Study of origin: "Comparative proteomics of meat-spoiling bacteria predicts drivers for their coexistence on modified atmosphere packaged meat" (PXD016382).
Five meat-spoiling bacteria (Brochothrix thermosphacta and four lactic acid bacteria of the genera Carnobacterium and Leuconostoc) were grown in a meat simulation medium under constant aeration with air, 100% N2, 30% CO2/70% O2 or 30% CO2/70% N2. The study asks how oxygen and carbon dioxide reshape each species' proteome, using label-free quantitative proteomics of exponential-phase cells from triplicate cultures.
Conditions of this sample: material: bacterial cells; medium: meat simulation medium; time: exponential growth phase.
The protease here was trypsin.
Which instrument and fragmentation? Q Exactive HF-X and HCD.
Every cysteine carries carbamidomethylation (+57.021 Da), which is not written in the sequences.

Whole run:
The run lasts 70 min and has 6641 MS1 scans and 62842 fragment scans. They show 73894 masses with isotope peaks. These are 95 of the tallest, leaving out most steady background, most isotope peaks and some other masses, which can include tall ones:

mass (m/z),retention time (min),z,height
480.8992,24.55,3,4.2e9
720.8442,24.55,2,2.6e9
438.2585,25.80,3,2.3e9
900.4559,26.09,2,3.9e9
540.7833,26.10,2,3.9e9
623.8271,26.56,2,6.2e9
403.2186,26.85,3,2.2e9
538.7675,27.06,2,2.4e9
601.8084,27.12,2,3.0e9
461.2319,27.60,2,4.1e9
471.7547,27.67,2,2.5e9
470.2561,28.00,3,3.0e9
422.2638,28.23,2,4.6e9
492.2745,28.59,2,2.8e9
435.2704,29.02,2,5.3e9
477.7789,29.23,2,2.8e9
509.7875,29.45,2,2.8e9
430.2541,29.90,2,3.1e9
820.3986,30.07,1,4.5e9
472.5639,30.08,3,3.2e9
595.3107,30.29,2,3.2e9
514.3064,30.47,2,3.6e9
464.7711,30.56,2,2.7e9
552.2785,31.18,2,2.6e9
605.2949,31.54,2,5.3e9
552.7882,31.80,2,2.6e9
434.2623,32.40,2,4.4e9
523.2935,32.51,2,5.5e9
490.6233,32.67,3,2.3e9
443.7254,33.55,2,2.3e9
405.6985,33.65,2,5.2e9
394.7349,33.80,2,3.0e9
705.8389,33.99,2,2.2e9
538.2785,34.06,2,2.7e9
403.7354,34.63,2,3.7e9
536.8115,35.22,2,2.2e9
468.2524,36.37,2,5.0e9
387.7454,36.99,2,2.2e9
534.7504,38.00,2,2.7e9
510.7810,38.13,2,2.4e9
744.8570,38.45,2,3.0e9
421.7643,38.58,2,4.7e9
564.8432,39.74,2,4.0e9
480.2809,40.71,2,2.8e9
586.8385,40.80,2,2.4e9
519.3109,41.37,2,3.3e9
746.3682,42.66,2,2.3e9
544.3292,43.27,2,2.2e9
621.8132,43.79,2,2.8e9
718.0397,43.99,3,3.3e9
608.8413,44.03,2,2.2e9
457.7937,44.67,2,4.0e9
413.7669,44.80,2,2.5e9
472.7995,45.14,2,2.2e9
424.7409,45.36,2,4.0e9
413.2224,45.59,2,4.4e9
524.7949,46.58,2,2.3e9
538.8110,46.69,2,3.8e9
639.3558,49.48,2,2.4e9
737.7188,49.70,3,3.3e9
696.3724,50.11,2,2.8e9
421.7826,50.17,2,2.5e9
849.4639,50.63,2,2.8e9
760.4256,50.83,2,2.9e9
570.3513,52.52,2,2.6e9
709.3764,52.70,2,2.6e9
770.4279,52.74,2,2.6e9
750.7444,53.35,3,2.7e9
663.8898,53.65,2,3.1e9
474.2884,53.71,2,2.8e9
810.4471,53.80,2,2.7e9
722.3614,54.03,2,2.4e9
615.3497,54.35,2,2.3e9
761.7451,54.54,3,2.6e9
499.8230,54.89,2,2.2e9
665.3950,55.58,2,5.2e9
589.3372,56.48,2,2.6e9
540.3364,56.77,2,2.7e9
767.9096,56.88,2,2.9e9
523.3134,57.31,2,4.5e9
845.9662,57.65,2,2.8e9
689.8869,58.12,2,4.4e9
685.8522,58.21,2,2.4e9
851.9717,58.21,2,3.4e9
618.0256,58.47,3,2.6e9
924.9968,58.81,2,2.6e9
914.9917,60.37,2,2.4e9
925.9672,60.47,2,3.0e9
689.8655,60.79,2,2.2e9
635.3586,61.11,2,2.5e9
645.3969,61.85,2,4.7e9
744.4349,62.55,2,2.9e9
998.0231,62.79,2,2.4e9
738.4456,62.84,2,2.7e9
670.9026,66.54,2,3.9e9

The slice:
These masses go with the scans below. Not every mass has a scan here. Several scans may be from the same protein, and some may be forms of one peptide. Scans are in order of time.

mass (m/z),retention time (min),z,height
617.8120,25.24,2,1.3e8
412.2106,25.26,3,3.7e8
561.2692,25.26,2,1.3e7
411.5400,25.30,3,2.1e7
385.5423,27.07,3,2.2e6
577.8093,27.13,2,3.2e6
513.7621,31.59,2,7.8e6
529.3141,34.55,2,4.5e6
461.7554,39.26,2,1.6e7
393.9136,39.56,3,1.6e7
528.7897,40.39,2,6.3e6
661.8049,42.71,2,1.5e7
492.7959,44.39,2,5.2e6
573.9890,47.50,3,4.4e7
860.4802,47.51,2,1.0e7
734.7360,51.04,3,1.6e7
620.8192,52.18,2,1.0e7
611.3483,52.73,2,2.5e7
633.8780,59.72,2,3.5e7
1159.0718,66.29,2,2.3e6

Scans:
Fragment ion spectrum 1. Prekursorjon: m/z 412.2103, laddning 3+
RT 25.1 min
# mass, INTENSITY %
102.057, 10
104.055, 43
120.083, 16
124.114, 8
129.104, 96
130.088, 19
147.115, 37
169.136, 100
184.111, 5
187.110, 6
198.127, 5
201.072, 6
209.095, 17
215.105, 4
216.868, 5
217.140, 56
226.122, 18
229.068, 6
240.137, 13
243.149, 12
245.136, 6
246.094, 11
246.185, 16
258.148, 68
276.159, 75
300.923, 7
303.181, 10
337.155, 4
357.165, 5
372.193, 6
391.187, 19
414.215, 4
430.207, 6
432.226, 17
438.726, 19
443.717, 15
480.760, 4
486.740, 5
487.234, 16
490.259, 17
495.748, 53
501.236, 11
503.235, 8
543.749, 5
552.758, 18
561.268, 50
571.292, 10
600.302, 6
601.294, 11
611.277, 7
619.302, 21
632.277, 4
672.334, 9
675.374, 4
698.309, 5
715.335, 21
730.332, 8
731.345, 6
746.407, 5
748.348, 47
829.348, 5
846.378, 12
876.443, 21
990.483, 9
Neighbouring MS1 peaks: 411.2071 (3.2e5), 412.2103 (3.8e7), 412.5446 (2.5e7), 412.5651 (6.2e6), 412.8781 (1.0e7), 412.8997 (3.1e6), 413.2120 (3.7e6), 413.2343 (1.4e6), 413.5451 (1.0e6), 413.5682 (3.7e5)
Ions assigned:
- 147.12: y(1) +K
- 276.16: y(2) +E
- 391.19: y(3) +D
- 490.26: y(4) +V
- 619.30: y(5) +E
- 748.35: y(6) +E
- 876.44: y(7) +K
- 438.73: y(7)^2
- 990.48: y(8) +N
- 495.75: y(8)^2
- 561.27: y(9)^2 +M
- 245.14: b(2) +LM
- 129.10: y(1)-H2O
- 130.09: y(1)-NH3
- 258.15: y(2)-H2O
- 601.29: y(5)-H2O
- 730.33: y(6)-H2O
- 486.74: y(8)-H2O^2
- 487.23: y(8)-NH3^2
- 552.76: y(9)-NH3^2
- 217.14: a(2)
- 187.11: VD-CO internal
- 215.11: VD internal
- 243.15: NK internal
- 246.09: MN internal
- 372.19: NKE internal
- 501.24: NKEE internal
- 503.24: MNKE internal
- 102.06: immonium E
- 104.06: immonium M
Candidate: LMNKEEVDEK
Assignment confidence: 0.99
Close rivals: none found
From: Catabolite control protein A (ccpA, A0AAW9K3S8)

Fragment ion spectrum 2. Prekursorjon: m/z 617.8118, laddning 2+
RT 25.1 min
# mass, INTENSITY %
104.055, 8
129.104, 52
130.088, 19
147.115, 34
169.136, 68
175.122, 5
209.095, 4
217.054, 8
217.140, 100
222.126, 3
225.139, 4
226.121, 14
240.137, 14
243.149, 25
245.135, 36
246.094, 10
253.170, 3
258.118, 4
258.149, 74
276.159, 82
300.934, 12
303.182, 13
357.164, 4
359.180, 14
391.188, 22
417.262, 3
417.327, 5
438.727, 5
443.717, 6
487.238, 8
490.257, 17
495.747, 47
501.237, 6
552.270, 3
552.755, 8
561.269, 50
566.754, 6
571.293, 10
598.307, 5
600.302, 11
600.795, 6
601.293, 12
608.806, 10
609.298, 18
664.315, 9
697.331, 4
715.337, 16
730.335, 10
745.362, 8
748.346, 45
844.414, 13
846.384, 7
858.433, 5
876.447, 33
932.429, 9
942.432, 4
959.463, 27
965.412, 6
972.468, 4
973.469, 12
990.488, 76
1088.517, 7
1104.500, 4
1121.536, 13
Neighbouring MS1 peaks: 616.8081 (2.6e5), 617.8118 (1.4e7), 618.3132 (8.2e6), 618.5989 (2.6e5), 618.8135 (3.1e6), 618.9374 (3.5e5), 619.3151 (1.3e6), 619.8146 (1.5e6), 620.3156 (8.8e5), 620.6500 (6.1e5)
Same neutral mass as scan 1, at another charge and at about the same time. Recurring here: that scan's y(3), y(4), y(6), y(7), y(7)^2, y(8), y(8)^2 and y(9)^2.
Ions assigned:
- 147.12: y(1) +K
- 276.16: y(2) +E
- 391.19: y(3) +D
- 490.26: y(4) +V
- 748.35: y(6) +EE
- 876.45: y(7) +K
- 438.73: y(7)^2
- 990.49: y(8) +N
- 495.75: y(8)^2
- 1121.54: y(9) +M
- 561.27: y(9)^2
- 245.14: b(2) +LM
- 359.18: b(3) +N
- 745.36: b(6) +KEE
- 959.46: b(8) +VD
- 1088.52: b(9) +E
- 129.10: y(1)-H2O
- 130.09: y(1)-NH3
- 258.15: y(2)-H2O
- 601.29: y(5)-H2O
- 730.34: y(6)-H2O
- 858.43: y(7)-H2O
- 972.47: y(8)-H2O
- 973.47: y(8)-NH3
- 487.24: y(8)-NH3^2
- 1104.50: y(9)-NH3
- 552.76: y(9)-NH3^2
- 598.31: b(5)-H2O
- 942.43: b(8)-NH3
- 217.14: a(2)
- 608.81: parent-H2O^2
- 609.30: parent-NH3^2
- 243.15: NK internal
- 246.09: MN internal
- 501.24: NKEE internal
- 104.06: immonium M
Candidate: LMNKEEVDEK
Assignment confidence: 0.99
Close rivals: none found
From: Catabolite control protein A (ccpA, A0AAW9K3S8)
Likely also present: LRGEDTMEQR [z=2] - y(1) 175.12, y(2) 303.18, b(5) 571.29, y(5) 664.32, b(8) 932.43, y(8) 965.41

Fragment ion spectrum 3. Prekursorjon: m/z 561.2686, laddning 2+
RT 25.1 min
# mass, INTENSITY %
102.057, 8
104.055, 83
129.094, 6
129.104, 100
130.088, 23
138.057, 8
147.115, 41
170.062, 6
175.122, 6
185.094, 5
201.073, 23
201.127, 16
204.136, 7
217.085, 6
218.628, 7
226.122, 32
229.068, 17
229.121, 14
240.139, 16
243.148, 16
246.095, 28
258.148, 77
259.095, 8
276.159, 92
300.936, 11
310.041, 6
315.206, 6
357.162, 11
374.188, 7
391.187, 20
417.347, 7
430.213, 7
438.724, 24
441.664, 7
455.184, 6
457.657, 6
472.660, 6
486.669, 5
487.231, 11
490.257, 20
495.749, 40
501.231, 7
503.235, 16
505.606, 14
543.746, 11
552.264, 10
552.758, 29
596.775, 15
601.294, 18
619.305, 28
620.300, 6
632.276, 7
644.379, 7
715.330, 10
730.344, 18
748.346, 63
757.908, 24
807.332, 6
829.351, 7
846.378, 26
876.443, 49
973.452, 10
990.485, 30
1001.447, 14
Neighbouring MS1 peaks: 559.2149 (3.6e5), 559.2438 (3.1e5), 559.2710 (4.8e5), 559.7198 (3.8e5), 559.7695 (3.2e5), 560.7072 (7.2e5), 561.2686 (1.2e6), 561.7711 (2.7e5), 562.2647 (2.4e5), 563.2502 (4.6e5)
Relative to scan 2, the neutral mass is about 113.09 Da lighter. The two peak together, so the shorter may have broken off the longer in the ion source. Shared peaks include that scan's y(2), y(3), y(4), y(6), y(7), y(7)^2, y(8) and y(8)^2. Shifted by that mass: that scan's b(3) to 246.10 (b(2) here), b(6) to 632.28 (b(5) here), b(8) to 846.38 (b(7) here).
Ions assigned:
- 147.12: y(1) +K
- 276.16: y(2) +E
- 391.19: y(3) +D
- 490.26: y(4) +V
- 619.31: y(5) +E
- 748.35: y(6) +E
- 876.44: y(7) +K
- 438.72: y(7)^2
- 990.49: y(8) +N
- 495.75: y(8)^2
- 246.10: b(2) +MN
- 374.19: b(3) +K
- 503.24: b(4) +E
- 632.28: b(5) +E
- 846.38: b(7) +VD
- 129.10: y(1)-H2O
- 130.09: y(1)-NH3
- 258.15: y(2)-H2O
- 601.29: y(5)-H2O
- 430.21: y(7)-NH3^2
- 973.45: y(8)-NH3
- 487.23: y(8)-NH3^2
- 229.07: b(2)-NH3
- 357.16: b(3)-NH3
- 829.35: b(7)-NH3
- 552.26: parent-H2O^2
- 552.76: parent-NH3^2
- 201.13: EV-CO internal
- 229.12: EV internal
- 243.15: NK internal
- 259.10: EE internal
- 102.06: immonium E
- 104.06: immonium M
Candidate: MNKEEVDEK
Assignment confidence: 0.99
Close rivals: none found
From: Catabolite control protein A (ccpA, A0AAW9K3S8)

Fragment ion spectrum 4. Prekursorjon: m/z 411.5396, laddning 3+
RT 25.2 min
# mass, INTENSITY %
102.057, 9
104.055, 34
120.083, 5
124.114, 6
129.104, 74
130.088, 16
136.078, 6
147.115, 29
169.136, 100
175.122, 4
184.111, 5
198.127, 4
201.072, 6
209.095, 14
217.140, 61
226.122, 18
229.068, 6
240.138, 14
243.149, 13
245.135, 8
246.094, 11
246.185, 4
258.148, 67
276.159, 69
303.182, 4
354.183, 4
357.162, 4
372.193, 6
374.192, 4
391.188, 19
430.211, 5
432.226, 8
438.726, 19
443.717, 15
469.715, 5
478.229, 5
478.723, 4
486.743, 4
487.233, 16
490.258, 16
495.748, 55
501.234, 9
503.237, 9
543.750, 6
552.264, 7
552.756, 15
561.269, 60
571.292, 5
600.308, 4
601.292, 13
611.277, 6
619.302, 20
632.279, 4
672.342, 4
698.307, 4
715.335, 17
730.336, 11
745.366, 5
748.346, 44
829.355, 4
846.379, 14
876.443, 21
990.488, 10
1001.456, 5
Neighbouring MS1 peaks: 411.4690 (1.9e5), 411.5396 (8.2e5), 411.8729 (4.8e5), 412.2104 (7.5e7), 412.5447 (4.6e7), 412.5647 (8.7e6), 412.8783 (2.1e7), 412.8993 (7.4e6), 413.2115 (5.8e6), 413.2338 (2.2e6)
Ions assigned: none made
Candidate: unknown

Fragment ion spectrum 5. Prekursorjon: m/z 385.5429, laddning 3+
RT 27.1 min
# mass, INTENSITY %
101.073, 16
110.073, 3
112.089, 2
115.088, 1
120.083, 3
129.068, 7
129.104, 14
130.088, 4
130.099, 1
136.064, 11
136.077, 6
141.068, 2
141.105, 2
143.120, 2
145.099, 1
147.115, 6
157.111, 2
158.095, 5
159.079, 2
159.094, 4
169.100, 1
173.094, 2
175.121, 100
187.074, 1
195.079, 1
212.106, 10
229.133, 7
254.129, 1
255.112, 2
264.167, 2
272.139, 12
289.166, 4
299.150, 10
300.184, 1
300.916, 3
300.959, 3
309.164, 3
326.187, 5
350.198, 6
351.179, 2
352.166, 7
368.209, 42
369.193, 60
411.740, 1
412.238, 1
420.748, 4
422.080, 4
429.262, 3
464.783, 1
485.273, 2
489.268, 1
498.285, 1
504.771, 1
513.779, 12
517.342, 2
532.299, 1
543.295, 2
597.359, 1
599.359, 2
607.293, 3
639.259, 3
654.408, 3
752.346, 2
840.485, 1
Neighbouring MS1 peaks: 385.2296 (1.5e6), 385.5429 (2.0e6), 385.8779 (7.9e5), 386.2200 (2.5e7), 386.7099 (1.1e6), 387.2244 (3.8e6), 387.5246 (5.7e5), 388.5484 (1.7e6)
Ions assigned:
- 147.12: y(1) +K
- 517.34: y(4) +ELK
- 654.41: y(5) +H
- 840.49: y(6) +W
- 420.75: y(6)^2
- 485.27: y(7)^2 +E
- 513.78: y(8)^2 +G
- 129.07: b(2) +GA
- 129.10: y(1)-H2O
- 130.09: y(1)-NH3
- 411.74: y(6)-H2O^2
- 504.77: y(8)-H2O^2
- 101.07: a(2)
- 158.10: a(3)
- 110.07: immonium H
- 159.09: immonium W
Candidate: GAGEWHELKK
Assignment confidence: 0.90
Close rivals: none found
From: Class I SAM-dependent methyltransferase (RAK27_05880, A0AAW9K0X9)

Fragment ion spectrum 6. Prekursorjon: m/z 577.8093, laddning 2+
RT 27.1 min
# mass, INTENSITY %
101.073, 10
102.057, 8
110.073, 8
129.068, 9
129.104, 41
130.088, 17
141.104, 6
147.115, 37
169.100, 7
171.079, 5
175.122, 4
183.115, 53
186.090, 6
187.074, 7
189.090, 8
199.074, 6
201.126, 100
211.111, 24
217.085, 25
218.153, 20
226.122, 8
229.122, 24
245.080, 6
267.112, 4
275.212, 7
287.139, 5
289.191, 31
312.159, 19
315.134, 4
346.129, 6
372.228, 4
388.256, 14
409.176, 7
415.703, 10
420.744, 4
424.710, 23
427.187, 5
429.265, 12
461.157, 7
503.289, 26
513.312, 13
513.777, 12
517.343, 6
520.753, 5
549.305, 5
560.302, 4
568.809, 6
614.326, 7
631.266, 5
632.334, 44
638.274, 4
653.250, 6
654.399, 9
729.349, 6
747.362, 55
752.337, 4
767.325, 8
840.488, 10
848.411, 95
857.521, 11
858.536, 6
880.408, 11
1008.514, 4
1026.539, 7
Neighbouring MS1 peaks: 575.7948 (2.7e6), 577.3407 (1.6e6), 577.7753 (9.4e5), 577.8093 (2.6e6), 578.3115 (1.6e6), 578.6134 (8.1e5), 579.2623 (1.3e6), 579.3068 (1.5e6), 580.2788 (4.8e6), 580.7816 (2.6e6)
The same neutral mass as scan 5, at another charge and at about the same time. Recurring here: that scan's b(2), y(1), y(4), y(5), y(6), y(6)^2 and y(8)^2.
Ions assigned:
- 147.12: y(1) +K
- 275.21: y(2) +K
- 517.34: y(4) +EL
- 654.40: y(5) +H
- 840.49: y(6) +W
- 420.74: y(6)^2
- 1026.54: y(8) +GE
- 513.78: y(8)^2
- 549.31: y(9)^2 +A
- 129.07: b(2) +GA
- 186.09: b(3) +G
- 315.13: b(4) +E
- 638.27: b(6) +WH
- 767.33: b(7) +E
- 880.41: b(8) +L
- 1008.51: b(9) +K
- 129.10: y(1)-H2O
- 130.09: y(1)-NH3
- 101.07: a(2)
- 287.14: a(4)
- 568.81: parent-H2O^2
- 102.06: immonium E
- 110.07: immonium H
Candidate: GAGEWHELKK
Assignment confidence: 0.99
Close rivals: none found
From: Class I SAM-dependent methyltransferase (RAK27_05880, A0AAW9K0X9)

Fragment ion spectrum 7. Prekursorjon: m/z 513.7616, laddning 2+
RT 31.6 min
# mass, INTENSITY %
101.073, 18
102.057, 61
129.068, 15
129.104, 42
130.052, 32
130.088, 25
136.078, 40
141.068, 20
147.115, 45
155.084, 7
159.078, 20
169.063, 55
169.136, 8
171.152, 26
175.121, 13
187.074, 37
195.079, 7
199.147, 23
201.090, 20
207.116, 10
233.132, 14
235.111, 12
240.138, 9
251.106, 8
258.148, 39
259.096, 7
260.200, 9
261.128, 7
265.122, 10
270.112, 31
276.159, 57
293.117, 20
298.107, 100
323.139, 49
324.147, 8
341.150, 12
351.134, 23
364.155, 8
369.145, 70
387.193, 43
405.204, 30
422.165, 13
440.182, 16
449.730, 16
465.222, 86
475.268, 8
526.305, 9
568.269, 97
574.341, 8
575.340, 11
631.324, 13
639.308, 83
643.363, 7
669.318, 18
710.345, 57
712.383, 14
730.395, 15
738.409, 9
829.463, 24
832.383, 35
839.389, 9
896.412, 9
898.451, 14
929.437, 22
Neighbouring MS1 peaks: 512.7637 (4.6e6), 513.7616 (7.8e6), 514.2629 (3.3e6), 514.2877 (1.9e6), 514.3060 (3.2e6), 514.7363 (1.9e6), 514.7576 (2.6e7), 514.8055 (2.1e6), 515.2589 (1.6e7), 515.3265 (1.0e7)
Relative to scan 6, this peptide measures about 128.10 Da lighter. Recurring here: that scan's b(2) and y(1). Moved by the same mass, divided by the ion's charge: that scan's y(5) to 526.31 (y(4) here), y(6) to 712.38 (y(5) here), y(8) to 898.45 (y(7) here), y(8)^2 to 449.73 (y(7)^2 here).
Ions assigned:
- 147.12: y(1) +K
- 260.20: y(2) +L
- 526.31: y(4) +HE
- 712.38: y(5) +W
- 898.45: y(7) +GE
- 449.73: y(7)^2
- 129.07: b(2) +GA
- 129.10: y(1)-H2O
- 130.09: y(1)-NH3
- 101.07: a(2)
- 102.06: immonium E
Candidate: GAGEWHELK
Assignment confidence: 0.90
Close rivals: none found
From: Class I SAM-dependent methyltransferase (RAK27_05880, A0AAW9K0X9)

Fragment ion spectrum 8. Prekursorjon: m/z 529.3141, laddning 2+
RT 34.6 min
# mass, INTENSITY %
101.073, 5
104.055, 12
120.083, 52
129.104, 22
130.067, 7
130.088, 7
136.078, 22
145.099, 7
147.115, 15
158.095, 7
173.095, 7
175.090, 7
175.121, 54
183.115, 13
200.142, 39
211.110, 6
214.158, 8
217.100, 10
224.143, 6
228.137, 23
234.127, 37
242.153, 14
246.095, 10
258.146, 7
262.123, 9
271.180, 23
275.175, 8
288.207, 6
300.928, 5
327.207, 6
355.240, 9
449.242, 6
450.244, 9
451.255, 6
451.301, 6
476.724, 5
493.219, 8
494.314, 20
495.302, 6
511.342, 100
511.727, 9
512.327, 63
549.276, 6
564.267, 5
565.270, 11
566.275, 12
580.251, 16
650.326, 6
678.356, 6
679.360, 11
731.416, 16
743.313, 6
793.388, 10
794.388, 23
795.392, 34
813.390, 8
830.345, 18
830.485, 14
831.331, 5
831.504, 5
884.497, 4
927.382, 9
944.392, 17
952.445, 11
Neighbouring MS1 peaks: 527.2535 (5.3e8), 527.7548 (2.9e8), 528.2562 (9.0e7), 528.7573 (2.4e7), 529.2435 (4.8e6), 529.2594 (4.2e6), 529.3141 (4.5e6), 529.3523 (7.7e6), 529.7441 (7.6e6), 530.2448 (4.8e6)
Ions assigned:
- 147.12: y(1) +K
- 275.18: y(2) +Q
- 731.42: y(6)
- 830.49: y(7) +V
- 228.14: b(2) +NL
- 327.21: b(3) +V
- 129.10: y(1)-H2O
- 130.09: y(1)-NH3
- 258.15: y(2)-NH3
- 211.11: b(2)-NH3
- 200.14: a(2)
- 101.07: immonium Q
Candidate: NLVNQTIQK
Assignment confidence: 0.65
Close rivals: none found
From: FCD domain-containing protein (RAK27_13080, A0AAW9K8M6), if the peptide is right

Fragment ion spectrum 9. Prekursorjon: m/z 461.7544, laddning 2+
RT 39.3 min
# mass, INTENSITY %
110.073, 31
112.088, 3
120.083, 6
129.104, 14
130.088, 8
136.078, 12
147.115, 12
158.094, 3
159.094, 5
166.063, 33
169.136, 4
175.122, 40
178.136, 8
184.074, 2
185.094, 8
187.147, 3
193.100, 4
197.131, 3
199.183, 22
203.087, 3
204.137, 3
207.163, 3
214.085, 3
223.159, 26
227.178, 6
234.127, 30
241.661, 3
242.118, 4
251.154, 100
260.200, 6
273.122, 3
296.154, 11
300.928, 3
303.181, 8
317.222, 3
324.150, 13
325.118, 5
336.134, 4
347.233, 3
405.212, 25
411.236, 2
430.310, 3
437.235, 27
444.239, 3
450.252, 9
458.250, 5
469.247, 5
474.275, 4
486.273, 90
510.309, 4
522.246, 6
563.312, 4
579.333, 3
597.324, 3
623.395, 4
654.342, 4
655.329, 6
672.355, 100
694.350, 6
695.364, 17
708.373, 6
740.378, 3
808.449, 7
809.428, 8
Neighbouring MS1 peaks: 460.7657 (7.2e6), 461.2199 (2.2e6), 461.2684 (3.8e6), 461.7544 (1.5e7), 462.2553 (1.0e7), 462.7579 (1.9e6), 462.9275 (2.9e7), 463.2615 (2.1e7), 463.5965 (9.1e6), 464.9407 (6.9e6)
Ions assigned:
- 175.12: y(1) +R
- 486.27: y(4) +PVD
- 672.36: y(5) +W
- 405.21: y(6)^2 +H
- 251.15: b(2) +LH
- 437.24: b(3) +W
- 158.09: y(1)-NH3
- 273.12: y(2)-NH3
- 469.25: y(4)-NH3
- 654.34: y(5)-H2O
- 655.33: y(5)-NH3
- 223.16: a(2)
- 169.14: PV-CO internal
- 197.13: PV internal
- 296.15: HW-CO internal
- 324.15: HW internal
- 110.07: immonium H
- 112.09: immonium R-NH3
- 159.09: immonium W
Candidate: LHWPVDR
Assignment confidence: 0.85
Close rivals: none found
From: Class I SAM-dependent methyltransferase (RAK27_05880, A0AAW9K0X9)

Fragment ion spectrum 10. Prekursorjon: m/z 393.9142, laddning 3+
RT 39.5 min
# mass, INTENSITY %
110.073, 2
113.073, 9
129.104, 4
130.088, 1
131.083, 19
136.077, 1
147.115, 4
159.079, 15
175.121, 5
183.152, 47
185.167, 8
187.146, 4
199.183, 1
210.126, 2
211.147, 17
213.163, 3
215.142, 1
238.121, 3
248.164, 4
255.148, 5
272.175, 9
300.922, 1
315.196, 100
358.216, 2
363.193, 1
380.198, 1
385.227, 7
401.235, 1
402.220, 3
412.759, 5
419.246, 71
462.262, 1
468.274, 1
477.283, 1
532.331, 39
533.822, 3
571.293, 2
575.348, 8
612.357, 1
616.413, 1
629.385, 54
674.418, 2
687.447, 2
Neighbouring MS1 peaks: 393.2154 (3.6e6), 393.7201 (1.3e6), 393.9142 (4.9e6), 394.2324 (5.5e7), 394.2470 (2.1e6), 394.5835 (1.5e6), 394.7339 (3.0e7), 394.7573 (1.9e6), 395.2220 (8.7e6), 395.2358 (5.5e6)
Ions assigned:
- 147.12: y(1) +K
- 616.41: y(6)
- 687.45: y(7) +A
- 412.76: y(8)^2 +H
- 477.28: y(9)^2 +E
- 533.82: y(10)^2 +L
- 129.10: y(1)-H2O
- 130.09: y(1)-NH3
- 468.27: y(9)-H2O^2
- 199.18: a(2)
- 110.07: immonium H
Candidate: ILEHAGVLTVK
Assignment confidence: 0.85
Close rivals: none found
From: FCD domain-containing protein (RAK27_13080, A0AAW9K8M6)

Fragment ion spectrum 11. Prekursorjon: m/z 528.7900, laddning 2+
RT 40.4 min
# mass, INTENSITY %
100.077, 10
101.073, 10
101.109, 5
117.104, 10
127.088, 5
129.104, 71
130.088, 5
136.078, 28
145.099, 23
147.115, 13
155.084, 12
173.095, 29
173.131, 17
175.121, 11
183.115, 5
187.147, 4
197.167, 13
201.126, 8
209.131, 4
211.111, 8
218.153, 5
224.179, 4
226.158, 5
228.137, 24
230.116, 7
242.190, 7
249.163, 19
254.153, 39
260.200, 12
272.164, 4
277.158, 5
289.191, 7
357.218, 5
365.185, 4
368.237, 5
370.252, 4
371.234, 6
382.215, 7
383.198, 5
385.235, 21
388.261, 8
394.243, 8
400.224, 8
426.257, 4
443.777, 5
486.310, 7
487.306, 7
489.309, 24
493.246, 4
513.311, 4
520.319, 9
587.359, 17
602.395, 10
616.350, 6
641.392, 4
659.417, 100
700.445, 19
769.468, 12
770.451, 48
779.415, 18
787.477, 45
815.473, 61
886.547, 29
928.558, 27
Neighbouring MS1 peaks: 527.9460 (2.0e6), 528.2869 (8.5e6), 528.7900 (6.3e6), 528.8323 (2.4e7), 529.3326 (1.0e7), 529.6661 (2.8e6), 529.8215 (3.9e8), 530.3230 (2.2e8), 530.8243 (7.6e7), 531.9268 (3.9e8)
Ions assigned:
- 175.12: y(1) +R
- 487.31: y(4) +AIQ
- 616.35: y(5) +E
- 779.42: y(6) +Y
- 277.16: b(2) +YL
- 249.16: a(2)
- 101.07: immonium Q
- 136.08: immonium Y
Candidate: YLYEAIQR selected as M+1
Assignment confidence: 0.70
Close rivals: none found
From: UPF0398 protein RAK27_17690 (RAK27_17690, A0AAW9JVD1), if the peptide is right

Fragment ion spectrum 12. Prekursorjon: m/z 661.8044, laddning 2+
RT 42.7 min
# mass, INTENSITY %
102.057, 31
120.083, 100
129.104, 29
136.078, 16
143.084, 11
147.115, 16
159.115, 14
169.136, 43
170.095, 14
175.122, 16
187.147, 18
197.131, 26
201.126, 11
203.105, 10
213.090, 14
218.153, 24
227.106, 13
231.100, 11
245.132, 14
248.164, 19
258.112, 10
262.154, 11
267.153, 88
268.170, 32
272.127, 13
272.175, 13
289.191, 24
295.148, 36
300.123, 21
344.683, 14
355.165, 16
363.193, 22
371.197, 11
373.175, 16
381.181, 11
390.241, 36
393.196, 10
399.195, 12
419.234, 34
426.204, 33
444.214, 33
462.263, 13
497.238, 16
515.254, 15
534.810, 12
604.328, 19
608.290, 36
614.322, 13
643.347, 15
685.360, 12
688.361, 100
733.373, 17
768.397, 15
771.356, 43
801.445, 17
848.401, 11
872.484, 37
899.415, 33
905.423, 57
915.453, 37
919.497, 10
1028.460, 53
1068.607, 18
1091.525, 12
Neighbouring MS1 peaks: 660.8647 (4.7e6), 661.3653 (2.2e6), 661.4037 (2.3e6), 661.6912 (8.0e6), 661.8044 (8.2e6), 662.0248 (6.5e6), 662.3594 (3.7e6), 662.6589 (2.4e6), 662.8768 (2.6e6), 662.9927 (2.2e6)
Ions assigned:
- 175.12: y(1) +R
- 262.15: y(2) +S
- 393.20: y(3) +M
- 608.29: y(5) +SQ
- 771.36: y(6) +Y
- 899.42: y(7) +Q
- 1028.46: y(8) +E
- 295.15: b(2) +FF
- 267.15: a(2)
- 102.06: immonium E
- 120.08: immonium F
- 136.08: immonium Y
Candidate: FFEQYSQMSR
Assignment confidence: 0.99
Close rivals: none found
From: Class I SAM-dependent methyltransferase (RAK27_05880, A0AAW9K0X9)
Likely also present: KVEAADATEPVAIPEVSEK [z=3] - y(1) 147.12, y(3) 363.19, y(4) 462.26, b(6) 614.32, b(7) 685.36, y(6) 688.36, y(7) 801.45, y(8) 872.48, b(9) 915.45, y(10) 1068.61

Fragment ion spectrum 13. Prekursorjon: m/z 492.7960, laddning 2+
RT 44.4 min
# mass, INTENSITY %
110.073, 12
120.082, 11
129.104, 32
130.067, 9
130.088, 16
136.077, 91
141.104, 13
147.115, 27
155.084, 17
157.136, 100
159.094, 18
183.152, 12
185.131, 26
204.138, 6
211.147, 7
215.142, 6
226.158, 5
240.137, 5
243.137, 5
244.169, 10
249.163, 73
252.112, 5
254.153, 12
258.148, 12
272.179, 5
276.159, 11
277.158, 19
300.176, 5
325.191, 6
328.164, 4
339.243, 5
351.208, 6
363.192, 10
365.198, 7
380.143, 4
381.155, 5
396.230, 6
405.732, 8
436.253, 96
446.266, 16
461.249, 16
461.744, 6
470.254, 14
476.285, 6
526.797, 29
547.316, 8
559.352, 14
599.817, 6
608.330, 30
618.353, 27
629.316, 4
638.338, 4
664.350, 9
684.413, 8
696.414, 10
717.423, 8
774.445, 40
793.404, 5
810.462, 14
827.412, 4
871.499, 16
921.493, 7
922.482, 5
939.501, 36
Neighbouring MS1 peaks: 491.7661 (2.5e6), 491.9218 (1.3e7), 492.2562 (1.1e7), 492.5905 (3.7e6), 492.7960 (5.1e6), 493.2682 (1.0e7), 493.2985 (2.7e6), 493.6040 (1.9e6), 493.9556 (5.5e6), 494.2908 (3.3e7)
Ions assigned: none made
Candidate: not identified

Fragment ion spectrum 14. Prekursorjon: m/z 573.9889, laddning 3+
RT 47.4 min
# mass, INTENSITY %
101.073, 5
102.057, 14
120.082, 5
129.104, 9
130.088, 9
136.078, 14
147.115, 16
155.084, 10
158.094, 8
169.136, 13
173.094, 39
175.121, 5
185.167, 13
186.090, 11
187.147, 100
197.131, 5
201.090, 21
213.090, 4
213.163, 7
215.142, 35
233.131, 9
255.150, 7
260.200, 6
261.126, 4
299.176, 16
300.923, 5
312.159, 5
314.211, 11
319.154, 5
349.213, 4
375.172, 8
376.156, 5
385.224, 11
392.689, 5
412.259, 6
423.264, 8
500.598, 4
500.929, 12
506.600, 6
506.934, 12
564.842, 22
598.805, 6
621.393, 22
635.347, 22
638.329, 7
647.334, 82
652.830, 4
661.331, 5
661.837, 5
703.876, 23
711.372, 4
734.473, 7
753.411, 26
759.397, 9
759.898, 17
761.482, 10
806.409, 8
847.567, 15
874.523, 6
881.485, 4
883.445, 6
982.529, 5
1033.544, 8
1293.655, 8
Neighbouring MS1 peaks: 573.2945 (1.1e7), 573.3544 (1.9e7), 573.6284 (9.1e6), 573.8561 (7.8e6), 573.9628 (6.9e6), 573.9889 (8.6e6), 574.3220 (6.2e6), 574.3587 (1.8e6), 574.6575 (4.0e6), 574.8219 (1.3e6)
Ions assigned:
- 147.12: y(1) +K
- 349.21: y(3) +TT
- 806.41: y(7)
- 1033.54: y(9) +NI
- 598.81: y(10)^2 +Y
- 1293.66: y(11) +P
- 647.33: y(11)^2
- 703.88: y(12)^2 +L
- 753.41: y(13)^2 +V
- 215.14: b(2) +TI
- 314.21: b(3) +V
- 129.10: y(1)-H2O
- 130.09: y(1)-NH3
- 638.33: y(11)-H2O^2
- 197.13: b(2)-H2O
- 187.15: a(2)
- 185.17: IV-CO internal
- 213.16: IV internal
- 233.13: PY-CO internal
- 261.13: PY internal
- 299.18: NIA internal
- 375.17: PYN internal
- 136.08: immonium Y
Candidate: TIVLPYNIADRDTTK
Assignment confidence: 0.99
Close rivals: none found
From: Catabolite control protein A (ccpA, A0AAW9K3S8)

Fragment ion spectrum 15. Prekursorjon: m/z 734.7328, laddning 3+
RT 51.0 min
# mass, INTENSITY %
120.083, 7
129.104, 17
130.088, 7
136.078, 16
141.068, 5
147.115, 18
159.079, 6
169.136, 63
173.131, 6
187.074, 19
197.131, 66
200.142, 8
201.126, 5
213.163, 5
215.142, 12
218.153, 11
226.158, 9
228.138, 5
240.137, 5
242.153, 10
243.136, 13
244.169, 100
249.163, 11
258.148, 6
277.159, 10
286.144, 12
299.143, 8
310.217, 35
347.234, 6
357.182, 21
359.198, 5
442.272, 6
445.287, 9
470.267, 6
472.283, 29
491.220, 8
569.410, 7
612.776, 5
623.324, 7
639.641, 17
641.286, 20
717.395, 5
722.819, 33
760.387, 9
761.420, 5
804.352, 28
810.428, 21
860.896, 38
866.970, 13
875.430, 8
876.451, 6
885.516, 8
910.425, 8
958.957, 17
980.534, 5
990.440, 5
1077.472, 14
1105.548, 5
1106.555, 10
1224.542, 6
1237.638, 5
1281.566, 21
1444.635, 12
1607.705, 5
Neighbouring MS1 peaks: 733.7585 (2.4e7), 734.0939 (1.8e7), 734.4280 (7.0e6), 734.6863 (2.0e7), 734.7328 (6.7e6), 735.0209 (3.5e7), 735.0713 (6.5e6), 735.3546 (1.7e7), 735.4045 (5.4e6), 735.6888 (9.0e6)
Ions assigned:
- 147.12: y(1) +K
- 472.28: y(4) +PVE
- 885.52: y(8)
- 717.40: y(13)^2
- 810.43: y(15)^2 +GE
- 866.97: y(16)^2 +L
- 980.53: y(18)^2 +NL
- 243.14: b(2) +LE
- 357.18: b(3) +N
- 470.27: b(4) +L
- 129.10: y(1)-H2O
- 130.09: y(1)-NH3
- 258.15: y(2)-H2O
- 215.14: a(2)
- 442.27: a(4)
- 136.08: immonium Y
Candidate: LENLLGEGTYQVGDKLPVEK
Assignment confidence: 0.90
Close rivals: none found
From: FCD domain-containing protein (RAK27_13080, A0AAW9K8M6)
Likely also present: ADVPVLYYGFSDDHNYQAK [z=3] - b(2) 187.07, y(2) 218.15, b(3) 286.14, y(5) 623.32, y(6) 760.39, y(8) 990.44, y(9) 1077.47, y(10) 1224.54, y(11) 1281.57, y(12) 1444.64, y(13) 1607.71

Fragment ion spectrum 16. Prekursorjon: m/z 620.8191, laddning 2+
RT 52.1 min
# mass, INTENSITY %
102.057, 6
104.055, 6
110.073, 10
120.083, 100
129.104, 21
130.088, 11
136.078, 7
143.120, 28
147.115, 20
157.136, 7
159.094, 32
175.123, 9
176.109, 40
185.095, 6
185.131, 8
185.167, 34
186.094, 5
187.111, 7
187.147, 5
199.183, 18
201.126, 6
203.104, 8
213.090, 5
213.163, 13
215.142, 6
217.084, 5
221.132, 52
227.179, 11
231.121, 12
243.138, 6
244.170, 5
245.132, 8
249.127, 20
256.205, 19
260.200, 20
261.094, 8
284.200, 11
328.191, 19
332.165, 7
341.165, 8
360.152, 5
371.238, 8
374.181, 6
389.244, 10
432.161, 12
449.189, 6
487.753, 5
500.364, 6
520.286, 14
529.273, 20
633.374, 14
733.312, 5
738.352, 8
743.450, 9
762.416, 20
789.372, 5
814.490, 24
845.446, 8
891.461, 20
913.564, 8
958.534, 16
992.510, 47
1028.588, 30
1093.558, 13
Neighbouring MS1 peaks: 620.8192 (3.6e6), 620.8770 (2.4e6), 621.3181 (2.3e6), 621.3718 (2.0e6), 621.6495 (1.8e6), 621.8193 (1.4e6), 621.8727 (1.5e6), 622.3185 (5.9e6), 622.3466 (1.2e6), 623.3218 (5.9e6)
Ions assigned:
- 147.12: y(1) +K
- 260.20: y(2) +L
- 389.24: y(3) +E
- 520.29: y(4) +M
- 633.37: y(5) +L
- 762.42: y(6) +E
- 891.46: y(7) +E
- 992.51: y(8) +T
- 1093.56: y(9) +T
- 249.13: b(2) +FT
- 129.10: y(1)-H2O
- 130.09: y(1)-NH3
- 371.24: y(3)-H2O
- 487.75: y(8)-H2O^2
- 332.17: b(3)-H2O
- 221.13: a(2)
- 185.10: TT-H2O internal
- 203.10: TT internal
- 215.14: EL-CO internal
- 243.14: EL internal
- 261.09: ME internal
- 374.18: ELM internal
- 102.06: immonium E
- 104.06: immonium M
- 120.08: immonium F
Candidate: FTTEELMELK
Assignment confidence: 0.99
Close rivals: none found
From: FCD domain-containing protein (RAK27_13080, A0AAW9K8M6)

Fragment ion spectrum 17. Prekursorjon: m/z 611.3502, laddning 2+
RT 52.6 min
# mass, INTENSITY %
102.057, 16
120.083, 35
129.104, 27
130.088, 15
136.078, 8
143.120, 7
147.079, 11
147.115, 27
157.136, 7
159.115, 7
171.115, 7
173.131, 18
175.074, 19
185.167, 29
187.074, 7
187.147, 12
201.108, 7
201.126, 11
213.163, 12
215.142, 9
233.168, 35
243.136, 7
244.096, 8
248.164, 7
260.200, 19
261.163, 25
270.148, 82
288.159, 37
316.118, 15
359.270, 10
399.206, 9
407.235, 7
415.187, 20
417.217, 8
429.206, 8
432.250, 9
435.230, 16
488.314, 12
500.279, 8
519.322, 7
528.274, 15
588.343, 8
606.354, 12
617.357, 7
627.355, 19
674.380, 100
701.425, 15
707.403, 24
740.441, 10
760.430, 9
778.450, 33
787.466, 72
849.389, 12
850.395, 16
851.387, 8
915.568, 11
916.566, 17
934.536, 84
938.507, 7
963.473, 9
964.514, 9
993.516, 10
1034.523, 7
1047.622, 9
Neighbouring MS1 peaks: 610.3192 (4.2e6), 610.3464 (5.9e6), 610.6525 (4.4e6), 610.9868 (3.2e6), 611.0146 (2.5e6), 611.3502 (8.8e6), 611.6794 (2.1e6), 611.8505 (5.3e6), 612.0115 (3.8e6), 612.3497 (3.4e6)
Ions assigned:
- 147.12: y(1) +K
- 260.20: y(2) +I
- 359.27: y(3) +V
- 488.31: y(4) +E
- 617.36: y(5) +E
- 674.38: y(6) +G
- 787.47: y(7) +L
- 934.54: y(8) +F
- 1047.62: y(9) +I
- 175.07: b(2) +SS
- 288.16: b(3) +I
- 435.23: b(4) +F
- 129.10: y(1)-H2O
- 130.09: y(1)-NH3
- 270.15: b(3)-H2O
- 417.22: b(4)-H2O
- 147.08: a(2)
- 407.24: a(4)
- 143.12: LG-CO internal
- 171.12: LG internal
- 173.13: SI-CO internal
- 185.17: VI-CO internal
- 187.07: GE internal
- 201.13: SI internal
- 213.16: VI internal
- 233.17: IF-CO internal
- 261.16: IF internal
- 316.12: GEE internal
- 415.19: GEEV internal
- 429.21: LGEE internal
- 102.06: immonium E
- 120.08: immonium F
Candidate: SSIFLGEEVIK
Assignment confidence: 0.99
Close rivals: none found
From: Class I SAM-dependent methyltransferase (RAK27_05880, A0AAW9K0X9)
Likely also present: ANKAELIESVATSTGLTK [z=3] - y(2) 248.16, y(5) 519.32, y(6) 606.35, b(6) 627.36, y(7) 707.40, b(7) 740.44

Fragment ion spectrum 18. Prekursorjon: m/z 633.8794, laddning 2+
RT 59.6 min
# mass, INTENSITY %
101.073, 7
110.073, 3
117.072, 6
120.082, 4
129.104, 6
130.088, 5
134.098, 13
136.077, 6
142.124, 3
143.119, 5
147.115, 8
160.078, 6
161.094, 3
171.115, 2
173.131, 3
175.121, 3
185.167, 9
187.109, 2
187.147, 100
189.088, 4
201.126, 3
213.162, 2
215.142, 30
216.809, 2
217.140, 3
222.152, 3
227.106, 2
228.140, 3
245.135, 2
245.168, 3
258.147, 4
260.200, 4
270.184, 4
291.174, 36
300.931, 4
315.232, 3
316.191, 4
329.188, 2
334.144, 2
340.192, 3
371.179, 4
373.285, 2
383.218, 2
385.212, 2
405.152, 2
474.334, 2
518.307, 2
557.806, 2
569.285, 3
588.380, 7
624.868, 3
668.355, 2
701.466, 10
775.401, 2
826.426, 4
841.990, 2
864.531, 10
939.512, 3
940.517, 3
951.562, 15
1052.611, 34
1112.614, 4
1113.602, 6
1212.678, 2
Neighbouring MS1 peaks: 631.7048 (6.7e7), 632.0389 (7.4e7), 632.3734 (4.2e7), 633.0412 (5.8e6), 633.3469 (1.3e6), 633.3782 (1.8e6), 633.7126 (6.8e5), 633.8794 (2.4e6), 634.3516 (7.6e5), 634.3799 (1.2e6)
Ions assigned:
- 147.12: y(1) +K
- 260.20: y(2) +L
- 373.29: y(3) +L
- 474.33: y(4) +T
- 588.38: y(5) +N
- 701.47: y(6) +L
- 864.53: y(7) +Y
- 951.56: y(8) +S
- 1052.61: y(9) +T
- 215.14: b(2) +TL
- 316.19: b(3) +T
- 129.10: y(1)-H2O
- 130.09: y(1)-NH3
- 385.21: b(4)-H2O
- 775.40: b(7)-H2O
- 187.15: a(2)
- 624.87: parent-H2O^2
- 161.09: TS-CO internal
- 189.09: TS internal
- 228.14: LN internal
- 329.19: LNT internal
- 136.08: immonium Y
Candidate: TLTSYLNTLLK
Assignment confidence: 0.99
Close rivals: none found
From: Class I SAM-dependent methyltransferase (RAK27_05880, A0AAW9K0X9)
Likely also present: VIDIM(ox)EQILSAVADAHR [z=3] - y(1) 175.12, b(2) 213.16, y(3) 383.22, y(5) 569.29, y(6) 668.36, y(8) 826.43, y(9) 939.51

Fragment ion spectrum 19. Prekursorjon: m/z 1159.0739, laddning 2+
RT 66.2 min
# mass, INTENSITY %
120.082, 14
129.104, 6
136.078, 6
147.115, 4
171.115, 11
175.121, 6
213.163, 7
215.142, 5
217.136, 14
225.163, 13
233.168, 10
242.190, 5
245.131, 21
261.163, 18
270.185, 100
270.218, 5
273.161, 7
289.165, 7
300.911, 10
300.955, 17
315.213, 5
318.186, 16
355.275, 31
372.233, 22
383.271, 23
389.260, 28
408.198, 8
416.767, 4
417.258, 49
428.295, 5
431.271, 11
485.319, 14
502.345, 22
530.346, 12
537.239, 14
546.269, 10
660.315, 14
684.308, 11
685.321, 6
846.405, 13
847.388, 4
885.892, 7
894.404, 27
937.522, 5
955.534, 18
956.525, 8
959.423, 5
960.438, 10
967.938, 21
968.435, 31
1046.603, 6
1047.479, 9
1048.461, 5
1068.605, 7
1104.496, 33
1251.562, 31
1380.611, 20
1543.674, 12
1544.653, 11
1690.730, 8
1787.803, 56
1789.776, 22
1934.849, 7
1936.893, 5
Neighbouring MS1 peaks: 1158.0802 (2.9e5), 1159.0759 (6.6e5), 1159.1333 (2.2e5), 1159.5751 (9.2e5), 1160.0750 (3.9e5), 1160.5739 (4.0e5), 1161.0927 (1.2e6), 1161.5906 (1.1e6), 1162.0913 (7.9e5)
Ions assigned:
- 175.12: y(1) +R
- 289.17: y(2) +N
- 546.27: y(4) +EQ
- 660.32: y(5) +N
- 846.41: y(6) +W
- 960.44: y(7) +N
- 1047.48: y(8) +S
- 1104.50: y(9) +G
- 1251.56: y(10) +F
- 1380.61: y(11) +E
- 1543.67: y(12) +Y
- 1690.73: y(13) +F
- 1787.80: y(14) +P
- 894.40: y(14)^2
- 1934.85: y(15) +F
- 967.94: y(15)^2
- 171.12: b(2) +LG
- 270.19: b(3) +V
- 383.27: b(4) +I
- 530.35: b(5) +F
- 937.52: b(8) +PFY
- 885.89: y(14)-NH3^2
- 959.42: y(15)-NH3^2
- 242.19: a(3)
- 355.28: a(4)
- 502.35: a(5)
- 213.16: VI internal
- 217.14: FP-CO internal
- 233.17: IF-CO internal
- 245.13: FP internal
- 261.16: IF internal
- 408.20: PFY internal
- 537.24: PFYE internal
- 684.31: PFYEF internal
- 120.08: immonium F
- 136.08: immonium Y
- 968.44: y(15)^2 isotope
Candidate: LGVIFPFYEFGSNWNEQNR
Assignment confidence: 0.99
Close rivals: none found
From: UPF0398 protein RAK27_17690 (RAK27_17690, A0AAW9JVD1)

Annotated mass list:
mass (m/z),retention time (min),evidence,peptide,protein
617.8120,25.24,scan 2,LMNKEEVDEK,ccpA
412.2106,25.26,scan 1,LMNKEEVDEK,ccpA
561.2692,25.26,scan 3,MNKEEVDEK,ccpA
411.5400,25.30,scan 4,unknown,-
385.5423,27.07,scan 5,GAGEWHELKK,Class I SAM-dependent methyltransferase (A0AAW9K0X9)
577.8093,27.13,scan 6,GAGEWHELKK,Class I SAM-dependent methyltransferase (A0AAW9K0X9)
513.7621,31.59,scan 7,GAGEWHELK,Class I SAM-dependent methyltransferase (A0AAW9K0X9)
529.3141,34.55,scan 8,NLVNQTIQK (uncertain),"FCD domain-containing protein (A0AAW9K8M6), if the peptide is right"
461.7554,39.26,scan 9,LHWPVDR,Class I SAM-dependent methyltransferase (A0AAW9K0X9)
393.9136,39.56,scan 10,ILEHAGVLTVK,FCD domain-containing protein (A0AAW9K8M6)
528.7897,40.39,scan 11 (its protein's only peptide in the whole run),YLYEAIQR selected as M+1 (uncertain),"UPF0398 protein RAK27_17690 (A0AAW9JVD1), if the peptide is right (rests on one peptide)"
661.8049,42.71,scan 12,FFEQYSQMSR,Class I SAM-dependent methyltransferase (A0AAW9K0X9)
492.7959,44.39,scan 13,unknown,-
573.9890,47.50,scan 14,TIVLPYNIADRDTTK,ccpA
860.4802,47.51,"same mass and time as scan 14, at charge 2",TIVLPYNIADRDTTK,ccpA
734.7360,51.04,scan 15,LENLLGEGTYQVGDKLPVEK,FCD domain-containing protein (A0AAW9K8M6)
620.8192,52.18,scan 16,FTTEELMELK,FCD domain-containing protein (A0AAW9K8M6)
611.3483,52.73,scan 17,SSIFLGEEVIK,Class I SAM-dependent methyltransferase (A0AAW9K0X9)
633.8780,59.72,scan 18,TLTSYLNTLLK,Class I SAM-dependent methyltransferase (A0AAW9K0X9)
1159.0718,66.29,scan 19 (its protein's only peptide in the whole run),LGVIFPFYEFGSNWNEQNR,UPF0398 protein RAK27_17690 (A0AAW9JVD1) (rests on one peptide)

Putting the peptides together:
- Scans 1, 2, 3 and 14: 3 peptides of Catabolite control protein A (ccpA, A0AAW9K3S8). These scans cover residues 309-333 of its 334 residues.
- Scans 5, 6, 7, 9, 12, 17 and 18: 6 peptides of Class I SAM-dependent methyltransferase (RAK27_05880, A0AAW9K0X9). These scans cover residues 11-20, 27-36, 165-171, 179-189 and 193-203 of its 246 residues.
- Scans 10, 15 and 16: 3 peptides of FCD domain-containing protein (RAK27_13080, A0AAW9K8M6). These scans cover residues 14-33, 52-62 and 101-110 of its 213 residues. Scan 8 may belong here too.